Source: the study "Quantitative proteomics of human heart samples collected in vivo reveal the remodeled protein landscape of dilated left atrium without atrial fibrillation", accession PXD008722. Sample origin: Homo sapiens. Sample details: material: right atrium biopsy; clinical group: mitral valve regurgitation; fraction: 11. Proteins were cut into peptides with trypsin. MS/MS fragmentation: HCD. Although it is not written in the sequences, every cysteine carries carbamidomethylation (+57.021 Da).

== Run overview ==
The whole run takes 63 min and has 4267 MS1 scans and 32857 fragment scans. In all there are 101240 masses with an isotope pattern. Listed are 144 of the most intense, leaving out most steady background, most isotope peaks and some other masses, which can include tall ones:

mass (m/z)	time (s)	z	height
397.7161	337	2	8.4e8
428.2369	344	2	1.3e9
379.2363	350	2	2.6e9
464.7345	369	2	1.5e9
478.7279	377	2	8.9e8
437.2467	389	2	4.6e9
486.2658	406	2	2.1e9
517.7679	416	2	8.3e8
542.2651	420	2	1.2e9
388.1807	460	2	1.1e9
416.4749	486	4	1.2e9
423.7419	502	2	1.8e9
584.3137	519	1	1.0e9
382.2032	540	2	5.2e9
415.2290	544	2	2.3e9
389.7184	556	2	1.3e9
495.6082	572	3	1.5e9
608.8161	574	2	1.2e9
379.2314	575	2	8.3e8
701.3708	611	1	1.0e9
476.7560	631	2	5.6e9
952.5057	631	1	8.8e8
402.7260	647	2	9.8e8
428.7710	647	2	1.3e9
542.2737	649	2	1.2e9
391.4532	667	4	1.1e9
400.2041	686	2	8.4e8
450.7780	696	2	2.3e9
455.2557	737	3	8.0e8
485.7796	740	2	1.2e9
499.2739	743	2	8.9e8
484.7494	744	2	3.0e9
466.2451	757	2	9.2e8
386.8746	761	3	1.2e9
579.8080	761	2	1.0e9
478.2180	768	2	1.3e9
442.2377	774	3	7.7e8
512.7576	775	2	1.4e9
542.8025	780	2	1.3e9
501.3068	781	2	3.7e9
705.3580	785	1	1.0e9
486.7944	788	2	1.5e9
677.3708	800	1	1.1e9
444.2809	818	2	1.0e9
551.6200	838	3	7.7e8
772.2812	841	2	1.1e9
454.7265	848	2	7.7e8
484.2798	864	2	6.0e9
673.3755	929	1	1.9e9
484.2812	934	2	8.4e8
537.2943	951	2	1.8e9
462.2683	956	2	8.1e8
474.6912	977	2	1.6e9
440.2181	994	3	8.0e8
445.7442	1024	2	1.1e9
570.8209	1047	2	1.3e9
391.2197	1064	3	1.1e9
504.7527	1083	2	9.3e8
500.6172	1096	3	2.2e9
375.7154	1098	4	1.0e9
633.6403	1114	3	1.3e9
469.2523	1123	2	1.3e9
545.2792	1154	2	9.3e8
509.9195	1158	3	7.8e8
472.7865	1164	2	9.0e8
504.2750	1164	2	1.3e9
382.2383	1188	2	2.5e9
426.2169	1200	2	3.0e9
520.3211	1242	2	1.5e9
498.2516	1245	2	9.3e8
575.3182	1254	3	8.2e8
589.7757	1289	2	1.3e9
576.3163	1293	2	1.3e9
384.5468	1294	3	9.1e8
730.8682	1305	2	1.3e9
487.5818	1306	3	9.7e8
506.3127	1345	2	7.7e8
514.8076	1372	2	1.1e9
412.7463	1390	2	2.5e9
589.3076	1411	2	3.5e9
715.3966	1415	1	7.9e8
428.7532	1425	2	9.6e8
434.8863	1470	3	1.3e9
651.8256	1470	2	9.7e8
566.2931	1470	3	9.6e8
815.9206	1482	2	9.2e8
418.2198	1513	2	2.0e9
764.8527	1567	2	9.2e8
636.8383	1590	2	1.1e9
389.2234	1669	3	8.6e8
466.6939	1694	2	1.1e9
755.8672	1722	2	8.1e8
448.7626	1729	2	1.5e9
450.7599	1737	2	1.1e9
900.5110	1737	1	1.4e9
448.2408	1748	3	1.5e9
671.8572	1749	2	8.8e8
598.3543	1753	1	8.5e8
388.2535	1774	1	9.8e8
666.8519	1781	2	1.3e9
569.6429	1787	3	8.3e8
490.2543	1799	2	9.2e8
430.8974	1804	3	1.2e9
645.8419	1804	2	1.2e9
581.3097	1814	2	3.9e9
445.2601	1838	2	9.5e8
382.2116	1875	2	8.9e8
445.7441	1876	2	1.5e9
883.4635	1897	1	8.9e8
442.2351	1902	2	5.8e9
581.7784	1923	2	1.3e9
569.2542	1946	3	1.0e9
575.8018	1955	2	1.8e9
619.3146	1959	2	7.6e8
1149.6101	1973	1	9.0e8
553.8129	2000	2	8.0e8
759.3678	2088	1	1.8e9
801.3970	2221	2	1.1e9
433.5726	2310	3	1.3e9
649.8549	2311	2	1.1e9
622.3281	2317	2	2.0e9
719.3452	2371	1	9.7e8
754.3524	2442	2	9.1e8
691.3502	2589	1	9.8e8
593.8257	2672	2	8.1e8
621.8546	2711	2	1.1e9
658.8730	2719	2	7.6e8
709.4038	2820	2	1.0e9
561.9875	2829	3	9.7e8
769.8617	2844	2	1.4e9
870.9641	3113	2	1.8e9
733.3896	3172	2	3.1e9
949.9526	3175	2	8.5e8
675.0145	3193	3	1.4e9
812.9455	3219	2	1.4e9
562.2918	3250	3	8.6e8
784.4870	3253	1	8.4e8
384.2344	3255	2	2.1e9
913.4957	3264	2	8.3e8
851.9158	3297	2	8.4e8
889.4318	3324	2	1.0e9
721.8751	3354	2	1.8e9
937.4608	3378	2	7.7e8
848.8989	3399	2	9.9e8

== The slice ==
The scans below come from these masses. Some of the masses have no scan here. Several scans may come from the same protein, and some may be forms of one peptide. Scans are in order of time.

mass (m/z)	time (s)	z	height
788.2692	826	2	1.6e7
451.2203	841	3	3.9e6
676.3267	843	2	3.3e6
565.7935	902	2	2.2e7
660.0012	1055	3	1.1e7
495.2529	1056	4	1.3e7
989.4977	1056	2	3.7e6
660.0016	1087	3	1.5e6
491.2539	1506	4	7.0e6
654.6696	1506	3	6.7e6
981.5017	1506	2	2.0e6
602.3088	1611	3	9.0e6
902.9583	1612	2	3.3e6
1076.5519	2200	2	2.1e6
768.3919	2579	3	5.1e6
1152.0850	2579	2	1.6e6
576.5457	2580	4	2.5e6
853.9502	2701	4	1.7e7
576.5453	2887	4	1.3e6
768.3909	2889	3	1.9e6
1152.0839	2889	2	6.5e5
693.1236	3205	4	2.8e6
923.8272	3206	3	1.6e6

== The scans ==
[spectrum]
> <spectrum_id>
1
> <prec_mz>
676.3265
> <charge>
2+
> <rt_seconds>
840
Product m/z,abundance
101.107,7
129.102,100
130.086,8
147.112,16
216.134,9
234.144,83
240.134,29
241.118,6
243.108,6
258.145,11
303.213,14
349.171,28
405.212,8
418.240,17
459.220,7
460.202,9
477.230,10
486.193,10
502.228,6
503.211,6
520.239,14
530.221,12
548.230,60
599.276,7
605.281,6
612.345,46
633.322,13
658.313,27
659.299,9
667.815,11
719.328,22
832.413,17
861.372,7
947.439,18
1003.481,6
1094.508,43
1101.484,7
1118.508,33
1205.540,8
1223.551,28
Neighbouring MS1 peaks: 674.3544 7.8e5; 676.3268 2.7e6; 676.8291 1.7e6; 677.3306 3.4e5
What each peak is: a1 101.107 | y1-H2O 129.102 | y1-NH3 130.086 | y1 147.112 | y2-H2O 216.134 | y2 234.144 | b2-H2O 240.134 | b2-NH3 241.118 | int(NQ) 243.108 | b2 258.145 | y3 349.171 | b3 405.212 | y4-H2O 459.220 | y4-NH3 460.202 | y4 477.230 | int(NQQN(deam)) 486.193 | b4-H2O 502.228 | b4-NH3 503.211 | b4 520.239 | y5 605.281 | b5 633.322 | precursor-NH3^2+ 667.815 | y6 719.328 | y7 832.413 | y8 947.439 | b8 1003.481 | y9 1094.508 | b9-NH3 1101.484 | b9 1118.508 | b10 1205.540 | y10 1223.551
Proposed peptide: KEFDINQQN(deam)SK (very strong, 99%)

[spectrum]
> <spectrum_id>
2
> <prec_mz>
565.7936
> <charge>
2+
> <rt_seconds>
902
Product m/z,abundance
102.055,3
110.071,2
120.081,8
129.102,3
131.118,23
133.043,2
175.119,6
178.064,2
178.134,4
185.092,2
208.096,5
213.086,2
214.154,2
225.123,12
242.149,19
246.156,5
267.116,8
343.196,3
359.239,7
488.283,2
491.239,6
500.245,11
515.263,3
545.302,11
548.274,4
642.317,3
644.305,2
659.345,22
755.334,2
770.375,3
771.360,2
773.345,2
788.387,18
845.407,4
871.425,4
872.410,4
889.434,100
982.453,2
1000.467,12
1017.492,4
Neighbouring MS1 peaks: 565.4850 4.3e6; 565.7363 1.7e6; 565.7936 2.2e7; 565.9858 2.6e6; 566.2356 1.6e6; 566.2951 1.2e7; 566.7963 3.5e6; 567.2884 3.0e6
What each peak is: imm E 102.055 | y1 175.119 | a2 214.154 | b2-NH3 225.123 | b2 242.149 | y2 246.156 | b3 343.196 | y3 359.239 | y4 488.283 | y9-H2O^2+ 500.245 | y5 545.302 | y6-NH3 642.317 | y6 659.345 | y7-H2O 770.375 | y7-NH3 771.360 | y7 788.387 | y8-H2O 871.425 | y8-NH3 872.410 | y8 889.434 | y9-NH3 1000.467 | y9 1017.492
Proposed peptide: LQTENGELAR (very strong, 99%)

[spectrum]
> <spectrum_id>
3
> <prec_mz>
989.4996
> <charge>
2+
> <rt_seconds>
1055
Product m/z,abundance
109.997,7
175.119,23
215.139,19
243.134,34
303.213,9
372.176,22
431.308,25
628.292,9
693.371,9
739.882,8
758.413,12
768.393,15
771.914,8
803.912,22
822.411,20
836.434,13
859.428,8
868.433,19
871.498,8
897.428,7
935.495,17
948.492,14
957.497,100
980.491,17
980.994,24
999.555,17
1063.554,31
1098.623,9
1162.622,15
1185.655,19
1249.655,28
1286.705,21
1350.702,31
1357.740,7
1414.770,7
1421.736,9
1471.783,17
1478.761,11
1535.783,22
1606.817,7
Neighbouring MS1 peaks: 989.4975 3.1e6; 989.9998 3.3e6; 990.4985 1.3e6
What each peak is: y1 175.119 | a2 215.139 | b2 243.134 | y2 303.213 | b3 372.176 | y3 431.308 | b7 628.292 | y5 693.371 | y13^2+ 739.882 | y6-CH4SO 758.413 | y14^2+ 768.393 | y15-CH4SO^2+ 771.914 | y15^2+ 803.912 | y6 822.411 | y16-CH4SO^2+ 836.434 | y16-H2O^2+ 859.428 | y16^2+ 868.433 | y7-CH4SO 871.498 | b10-H2O 897.428 | y7 935.495 | precursor-CH4SO^2+ 957.497 | precursor-H2O^2+ 980.491 | precursor-H2O^2+ iso1 980.994 | y8-CH4SO 999.555 | y8 1063.554 | y9-CH4SO 1098.623 | y9 1162.622 | y10-CH4SO 1185.655 | y10 1249.655 | y11-CH4SO 1286.705 | y11 1350.702 | y12-CH4SO 1357.740 | y13-CH4SO 1414.770 | y12 1421.736 | y14-CH4SO 1471.783 | y13 1478.761 | y14 1535.783 | y15 1606.817
Proposed peptide: LEEAGGATSVQIEM(ox)N(deam)KKR (very strong, 99%)

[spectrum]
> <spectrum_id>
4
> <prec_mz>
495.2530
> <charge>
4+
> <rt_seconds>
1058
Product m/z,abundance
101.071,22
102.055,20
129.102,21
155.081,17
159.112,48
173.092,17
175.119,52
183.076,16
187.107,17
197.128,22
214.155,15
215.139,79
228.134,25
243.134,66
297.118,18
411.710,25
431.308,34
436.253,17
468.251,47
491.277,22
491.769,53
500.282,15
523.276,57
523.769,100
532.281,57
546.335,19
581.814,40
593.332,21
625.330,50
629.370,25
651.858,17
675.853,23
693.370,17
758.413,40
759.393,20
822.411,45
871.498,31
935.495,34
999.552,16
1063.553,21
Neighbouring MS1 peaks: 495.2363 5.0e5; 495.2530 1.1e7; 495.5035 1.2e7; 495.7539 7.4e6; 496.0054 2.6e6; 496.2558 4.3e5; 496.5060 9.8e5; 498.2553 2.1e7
The same neutral mass as scan 3, in a different charge state and at about the same time. Shared peaks include that scan's b2, y1, y3, y5, y6, y7 and y8.
What each peak is: imm Q 101.071 | imm E 102.055 | int(AT-H2O) 155.081 | int(SV-CO) 159.112 | int(AT) 173.092 | y1 175.119 | int(SV) 187.107 | a2 215.139 | int(VQ) 228.134 | b2 243.134 | y6^2+ 411.710 | y3 431.308 | y7-CH4SO^2+ 436.253 | y7^2+ 468.251 | y8-CH4SO^2+ 500.282 | y8-H2O^2+ 523.276 | y8-NH3^2+ 523.769 | y8^2+ 532.281 | y4 546.335 | y9^2+ 581.814 | y10-CH4SO^2+ 593.332 | y10^2+ 625.330 | y5-CH4SO 629.370 | y11^2+ 675.853 | y5 693.370 | y6-CH4SO 758.413 | y14-H2O^2+ 759.393 | y6 822.411 | y7-CH4SO 871.498 | y7 935.495 | y8-CH4SO 999.552 | y8 1063.553
Proposed peptide: LEEAGGATSVQIEM(ox)N(deam)KKR (very strong, 98%)

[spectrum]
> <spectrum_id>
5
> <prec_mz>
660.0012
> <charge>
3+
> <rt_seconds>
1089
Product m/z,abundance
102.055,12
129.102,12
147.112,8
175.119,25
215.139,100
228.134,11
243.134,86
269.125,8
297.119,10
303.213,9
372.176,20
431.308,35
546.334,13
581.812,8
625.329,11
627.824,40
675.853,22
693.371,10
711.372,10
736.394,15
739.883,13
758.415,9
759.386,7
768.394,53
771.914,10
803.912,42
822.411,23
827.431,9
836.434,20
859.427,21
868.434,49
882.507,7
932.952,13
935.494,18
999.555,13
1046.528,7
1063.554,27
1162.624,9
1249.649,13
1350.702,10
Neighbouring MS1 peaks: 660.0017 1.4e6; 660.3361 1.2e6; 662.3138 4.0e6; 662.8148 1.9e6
Same neutral mass as scan 4, in a different charge state. The peaks in common include scan 4's y4, y5, y6, y7, y8, y9^2+, y10^2+ and y11^2+.
What each peak is: imm E 102.055 | y1 175.119 | a2 215.139 | int(VQ) 228.134 | b2 243.134 | y2 303.213 | b3 372.176 | y3 431.308 | y4 546.334 | y9^2+ 581.812 | y10^2+ 625.329 | y11^2+ 675.853 | y5 693.371 | y12^2+ 711.372 | y14-CH4SO^2+ 736.394 | y13^2+ 739.883 | y6-CH4SO 758.415 | y14-H2O^2+ 759.386 | y14^2+ 768.394 | y15-CH4SO^2+ 771.914 | y15^2+ 803.912 | y6 822.411 | y16-CH4SO^2+ 836.434 | y16-H2O^2+ 859.427 | y16^2+ 868.434 | y17^2+ 932.952 | y7 935.494 | y8-CH4SO 999.555 | y8-NH3 1046.528 | y8 1063.554 | y9 1162.624 | y10 1249.649 | y11 1350.702
Proposed peptide: LEEAGGATSVQIEM(ox)N(deam)KKR (very strong, 99%)

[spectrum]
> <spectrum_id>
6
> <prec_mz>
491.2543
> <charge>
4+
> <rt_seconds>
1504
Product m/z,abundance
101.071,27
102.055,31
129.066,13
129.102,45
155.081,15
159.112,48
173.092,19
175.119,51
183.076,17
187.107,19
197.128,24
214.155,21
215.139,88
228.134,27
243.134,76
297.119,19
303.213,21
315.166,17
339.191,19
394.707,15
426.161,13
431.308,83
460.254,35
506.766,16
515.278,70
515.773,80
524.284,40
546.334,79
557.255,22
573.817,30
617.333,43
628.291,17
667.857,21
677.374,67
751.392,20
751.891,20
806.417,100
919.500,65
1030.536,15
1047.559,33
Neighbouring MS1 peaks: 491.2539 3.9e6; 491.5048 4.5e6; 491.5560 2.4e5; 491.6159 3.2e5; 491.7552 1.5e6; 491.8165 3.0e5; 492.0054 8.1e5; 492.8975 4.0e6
Relative to scan 5, the neutral mass is about 15.99 Da lighter. The peaks in common include scan 5's b2, y1, y2, y3 and y4. Shifted by that mass, divided by the ion's charge: scan 5's y5 to 677.374, y6 to 806.417, y7 to 919.500, y8 to 1047.559, y9^2+ to 573.817.
What each peak is: imm Q 101.071 | imm E 102.055 | int(AG) 129.066 | int(AT-H2O) 155.081 | int(SV-CO) 159.112 | int(AT) 173.092 | y1 175.119 | int(SV) 187.107 | a2 215.139 | int(VQ) 228.134 | b2 243.134 | y2 303.213 | int(SVQ) 315.166 | y5^2+ 339.191 | y6-H2O^2+ 394.707 | y3 431.308 | y7^2+ 460.254 | y8-H2O^2+ 515.278 | y8-NH3^2+ 515.773 | y8^2+ 524.284 | y4 546.334 | b6 557.255 | y9^2+ 573.817 | y10^2+ 617.333 | b7 628.291 | y11^2+ 667.857 | y5 677.374 | y14-H2O^2+ 751.392 | y14-H2O^2+ iso1 751.891 | y6 806.417 | y7 919.500 | y8-NH3 1030.536 | y8 1047.559
Proposed peptide: LEEAGGATSVQIEMN(deam)KKR (strong, 95%)

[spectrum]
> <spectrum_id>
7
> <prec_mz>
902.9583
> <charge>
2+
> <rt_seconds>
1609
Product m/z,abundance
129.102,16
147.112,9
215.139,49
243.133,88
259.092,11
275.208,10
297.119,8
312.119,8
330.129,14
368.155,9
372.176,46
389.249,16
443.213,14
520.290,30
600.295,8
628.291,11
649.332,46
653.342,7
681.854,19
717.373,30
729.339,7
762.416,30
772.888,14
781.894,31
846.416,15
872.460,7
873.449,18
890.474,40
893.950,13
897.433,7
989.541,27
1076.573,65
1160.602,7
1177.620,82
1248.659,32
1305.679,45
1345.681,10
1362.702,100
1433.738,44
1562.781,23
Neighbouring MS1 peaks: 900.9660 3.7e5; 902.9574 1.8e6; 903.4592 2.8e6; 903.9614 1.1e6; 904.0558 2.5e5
Compared with scan 6, the neutral mass is about 157.09 Da lighter. The peaks in common include that scan's b2 and b7. Shifted by that mass: scan 6's y4 to 389.249 (y3 here), y5 to 520.290 (y4 here), y6 to 649.332 (y5 here), y7 to 762.416 (y6 here), y8 to 890.474 (y7 here).
What each peak is: y1-H2O 129.102 | y1 147.112 | a2 215.139 | b2 243.133 | int(EE) 259.092 | y2 275.208 | int(EEA-H2O) 312.119 | int(EEA) 330.129 | b3 372.176 | y3 389.249 | b4 443.213 | y4 520.290 | a7 600.295 | b7 628.291 | y5 649.332 | y12^2+ 653.342 | y13^2+ 681.854 | y14^2+ 717.373 | b8 729.339 | y6 762.416 | y15-H2O^2+ 772.888 | y15^2+ 781.894 | y16^2+ 846.416 | y7-H2O 872.460 | y7-NH3 873.449 | y7 890.474 | precursor-H2O^2+ 893.950 | b10-H2O 897.433 | y8 989.541 | y9 1076.573 | y10-NH3 1160.602 | y10 1177.620 | y11 1248.659 | y12 1305.679 | y13-NH3 1345.681 | y13 1362.702 | y14 1433.738 | y15 1562.781
Proposed peptide: LEEAGGATSVQIEMNKK (very strong, 99%)

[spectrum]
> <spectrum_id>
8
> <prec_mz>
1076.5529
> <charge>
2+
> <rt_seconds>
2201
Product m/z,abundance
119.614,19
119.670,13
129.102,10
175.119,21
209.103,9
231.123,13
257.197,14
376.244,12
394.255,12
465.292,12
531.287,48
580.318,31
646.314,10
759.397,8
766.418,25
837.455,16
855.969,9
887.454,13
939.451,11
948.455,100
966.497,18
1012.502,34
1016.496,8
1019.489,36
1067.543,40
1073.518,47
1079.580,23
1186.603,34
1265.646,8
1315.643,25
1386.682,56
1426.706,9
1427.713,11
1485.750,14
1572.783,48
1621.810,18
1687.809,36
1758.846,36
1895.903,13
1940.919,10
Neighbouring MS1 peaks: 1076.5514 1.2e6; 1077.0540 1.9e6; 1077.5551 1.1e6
What each peak is: y1 175.119 | int(HA) 209.103 | b2 257.197 | b3-H2O 376.244 | b3 394.255 | b4 465.292 | y4 531.287 | b5 580.318 | y5 646.314 | y6 759.397 | b7 766.418 | b8 837.455 | y7 887.454 | y17-H2O^2+ 939.451 | y17^2+ 948.455 | b9 966.497 | y18^2+ 1012.502 | y8 1016.496 | precursor-H2O^2+ 1067.543 | y9 1073.518 | b10 1079.580 | y10 1186.603 | b12 1265.646 | y11 1315.643 | y12 1386.682 | y13 1485.750 | y14 1572.783 | b15 1621.810 | y15 1687.809 | y16 1758.846 | y17 1895.903
Proposed peptide: KKHADSVAELGEQIDNLQ(deam)R (moderate, 80%) or KKHADSVAELGEQIDN(deam)LQR (very weak, 20%)

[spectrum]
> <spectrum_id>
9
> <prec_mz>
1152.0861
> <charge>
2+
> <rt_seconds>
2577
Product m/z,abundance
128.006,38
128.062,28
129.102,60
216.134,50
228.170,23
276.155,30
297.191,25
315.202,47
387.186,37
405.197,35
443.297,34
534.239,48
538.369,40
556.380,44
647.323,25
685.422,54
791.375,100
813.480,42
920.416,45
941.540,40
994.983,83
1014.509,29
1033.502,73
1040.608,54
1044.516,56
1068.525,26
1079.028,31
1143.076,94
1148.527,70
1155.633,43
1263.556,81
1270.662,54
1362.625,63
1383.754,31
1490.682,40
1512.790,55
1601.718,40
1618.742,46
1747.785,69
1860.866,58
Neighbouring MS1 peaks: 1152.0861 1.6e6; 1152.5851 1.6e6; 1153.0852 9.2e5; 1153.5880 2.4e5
What each peak is: y1-H2O 129.102 | b2 216.134 | int(KV) 228.170 | y2 276.155 | b3-H2O 297.191 | b3 315.202 | y3-H2O 387.186 | y3 405.197 | b4 443.297 | y4 534.239 | b5-H2O 538.369 | b5 556.380 | y5 647.323 | b6 685.422 | y7 791.375 | b7 813.480 | y8 920.416 | b8 941.540 | y17^2+ 994.983 | b18^2+ 1014.509 | y9 1033.502 | b9 1040.608 | y18^2+ 1044.516 | b19^2+ 1079.028 | precursor-H2O^2+ 1143.076 | y10 1148.527 | b10 1155.633 | y11 1263.556 | b11 1270.662 | y12 1362.625 | b12 1383.754 | y13 1490.682 | b13 1512.790 | y14-NH3 1601.718 | y14 1618.742 | y15 1747.785 | y16 1860.866
Proposed peptide: SKVKLEQQVDDLEGSLEQ(deam)EK (very strong, 99%)

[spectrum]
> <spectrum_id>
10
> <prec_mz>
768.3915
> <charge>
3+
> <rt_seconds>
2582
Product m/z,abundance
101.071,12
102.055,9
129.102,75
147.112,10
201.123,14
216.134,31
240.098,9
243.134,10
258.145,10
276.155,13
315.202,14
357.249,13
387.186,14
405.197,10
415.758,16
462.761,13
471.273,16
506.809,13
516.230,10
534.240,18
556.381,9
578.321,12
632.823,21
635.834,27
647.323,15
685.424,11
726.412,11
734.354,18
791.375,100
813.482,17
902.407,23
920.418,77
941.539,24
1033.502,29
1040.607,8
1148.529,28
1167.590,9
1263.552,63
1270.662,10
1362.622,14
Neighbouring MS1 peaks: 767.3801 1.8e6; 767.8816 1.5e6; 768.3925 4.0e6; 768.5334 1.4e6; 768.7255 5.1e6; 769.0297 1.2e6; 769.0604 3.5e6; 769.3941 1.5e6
The same neutral mass as scan 9, at another charge and at about the same time. The peaks in common include that scan's y4, y5, y7, y8, y9, y10, y11 and y12.
What each peak is: imm Q 101.071 | imm E 102.055 | y1-H2O 129.102 | y1 147.112 | int(SL) 201.123 | b2 216.134 | int(LE) 243.134 | y2-H2O 258.145 | y2 276.155 | b3 315.202 | y3-H2O 387.186 | y3 405.197 | b8-NH3^2+ 462.761 | b8^2+ 471.273 | y4-H2O 516.230 | y4 534.240 | b5 556.381 | b10^2+ 578.321 | b11^2+ 635.834 | y5 647.323 | b6 685.424 | y6 734.354 | y7 791.375 | b7 813.482 | y8-H2O 902.407 | y8 920.418 | b8 941.539 | y9 1033.502 | b9 1040.607 | y10 1148.529 | y11 1263.552 | b11 1270.662 | y12 1362.622
Proposed peptide: SKVKLEQQVDDLEGSLEQ(deam)EK (very strong, 99%)

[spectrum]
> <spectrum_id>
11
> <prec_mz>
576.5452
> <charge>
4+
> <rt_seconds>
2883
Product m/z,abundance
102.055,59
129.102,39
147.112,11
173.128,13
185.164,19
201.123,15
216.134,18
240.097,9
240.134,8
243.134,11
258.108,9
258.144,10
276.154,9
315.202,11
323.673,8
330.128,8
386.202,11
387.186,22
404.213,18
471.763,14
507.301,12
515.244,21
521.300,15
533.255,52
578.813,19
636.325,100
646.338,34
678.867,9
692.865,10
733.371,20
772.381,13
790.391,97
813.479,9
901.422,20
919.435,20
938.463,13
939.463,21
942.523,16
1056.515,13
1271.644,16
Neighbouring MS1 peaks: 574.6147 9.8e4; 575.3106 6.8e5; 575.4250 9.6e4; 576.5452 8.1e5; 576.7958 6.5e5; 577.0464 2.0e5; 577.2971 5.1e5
Same neutral mass as scan 10, in a different charge state, but 5 min later. A modification may sit on another residue here, which would move the fragments between the two sites. Recurring here: that scan's b2, b3, b7, y1 and y2.
What each peak is: imm E 102.055 | y1-H2O 129.102 | y1 147.112 | int(SL-CO) 173.128 | int(SL) 201.123 | b2 216.134 | int(EQ-H2O) 240.097 | int(LE) 243.134 | int(EQ) 258.108 | y2-H2O 258.144 | y2 276.154 | b3 315.202 | y5^2+ 323.673 | int(VDD) 330.128 | y3-H2O 386.202 | y3-NH3 387.186 | y3 404.213 | b8^2+ 471.763 | y4-H2O 515.244 | b9^2+ 521.300 | y4 533.255 | b10^2+ 578.813 | b11^2+ 636.325 | y5 646.338 | b12^2+ 692.865 | y6 733.371 | y7-H2O 772.381 | y7 790.391 | b7 813.479 | y8-H2O 901.422 | y8 919.435 | b8 942.523 | b11 1271.644
Proposed peptide: SKVKLEQQ(deam)VDDLEGSLEQEK (strong, 90%) or SKVKLEQ(deam)QVDDLEGSLEQEK (very weak, 10%)

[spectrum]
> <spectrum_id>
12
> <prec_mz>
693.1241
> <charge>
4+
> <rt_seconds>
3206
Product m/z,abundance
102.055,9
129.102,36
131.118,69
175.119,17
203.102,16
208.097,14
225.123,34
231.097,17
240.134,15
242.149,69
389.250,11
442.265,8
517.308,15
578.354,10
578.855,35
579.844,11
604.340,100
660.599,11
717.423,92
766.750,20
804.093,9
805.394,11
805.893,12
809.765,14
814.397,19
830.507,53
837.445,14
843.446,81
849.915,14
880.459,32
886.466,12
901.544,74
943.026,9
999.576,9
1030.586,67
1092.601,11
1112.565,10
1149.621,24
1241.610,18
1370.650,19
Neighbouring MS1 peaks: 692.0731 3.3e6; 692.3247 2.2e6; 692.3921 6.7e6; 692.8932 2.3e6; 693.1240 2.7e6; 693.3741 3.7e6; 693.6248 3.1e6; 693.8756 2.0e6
What each peak is: imm E 102.055 | y1 175.119 | int(TE-CO) 203.102 | b2-NH3 225.123 | int(TE) 231.097 | b2 242.149 | y3 389.250 | int(KEAL) 442.265 | y4 517.308 | y10^2+ 579.844 | y5 604.340 | y6 717.423 | y20^3+ 766.750 | y21^3+ 809.765 | y7 830.507 | y22^3+ 843.446 | y8 901.544 | y16^2+ 943.026 | y17^2+ 999.576 | y9 1030.586 | y19^2+ 1092.601 | b10 1112.565 | y20^2+ 1149.621
Proposed peptide: LQTENGELARQLEEKEALISQLTR (very strong, 99%)

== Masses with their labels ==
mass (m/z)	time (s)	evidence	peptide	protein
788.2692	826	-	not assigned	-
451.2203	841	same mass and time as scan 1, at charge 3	KEFDINQQN(deam)SK	MYH6
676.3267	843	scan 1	KEFDINQQN(deam)SK	MYH6
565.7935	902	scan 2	LQTENGELAR	MYH6
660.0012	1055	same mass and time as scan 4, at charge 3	LEEAGGATSVQIEM(ox)N(deam)KKR	MYH6 (or a close relative)
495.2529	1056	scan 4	LEEAGGATSVQIEM(ox)N(deam)KKR	MYH6 (or a close relative)
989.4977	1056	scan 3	LEEAGGATSVQIEM(ox)N(deam)KKR	MYH6 (or a close relative)
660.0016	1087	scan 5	LEEAGGATSVQIEM(ox)N(deam)KKR	MYH6 (or a close relative)
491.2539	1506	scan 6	LEEAGGATSVQIEMN(deam)KKR	MYH6 (or a close relative)
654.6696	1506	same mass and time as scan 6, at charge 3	LEEAGGATSVQIEMN(deam)KKR	MYH6 (or a close relative)
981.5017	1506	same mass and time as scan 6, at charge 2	LEEAGGATSVQIEMN(deam)KKR	MYH6 (or a close relative)
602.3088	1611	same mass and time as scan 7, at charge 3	LEEAGGATSVQIEMNKK	MYH6 (or a close relative)
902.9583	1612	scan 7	LEEAGGATSVQIEMNKK	MYH6 (or a close relative)
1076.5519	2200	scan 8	KKHADSVAELGEQIDNLQ(deam)R (site uncertain)	MYH6 (or a close relative)
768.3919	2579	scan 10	SKVKLEQQVDDLEGSLEQ(deam)EK	MYH6
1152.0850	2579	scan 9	SKVKLEQQVDDLEGSLEQ(deam)EK	MYH6
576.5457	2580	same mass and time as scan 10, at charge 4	SKVKLEQQVDDLEGSLEQ(deam)EK	MYH6
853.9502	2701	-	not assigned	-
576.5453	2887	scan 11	SKVKLEQQ(deam)VDDLEGSLEQEK (site uncertain)	MYH6
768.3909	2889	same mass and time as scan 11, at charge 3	SKVKLEQQ(deam)VDDLEGSLEQEK (site uncertain)	MYH6
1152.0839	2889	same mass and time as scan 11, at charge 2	SKVKLEQQ(deam)VDDLEGSLEQEK (site uncertain)	MYH6
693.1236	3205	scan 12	LQTENGELARQLEEKEALISQLTR	MYH6
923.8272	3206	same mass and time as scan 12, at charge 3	LQTENGELARQLEEKEALISQLTR	MYH6

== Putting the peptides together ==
- Scans 1, 2, 3, 4, 5, 6, 7, 8, 9, 10, 11 and 12: 7 peptides of Myosin-6 (MYH6, P13533). These scans cover residues 1025-1044, 1085-1095, 1152-1169, 1196-1214 and 1282-1305 of its 1939 residues. 3 of the peptides could also come from a close relative.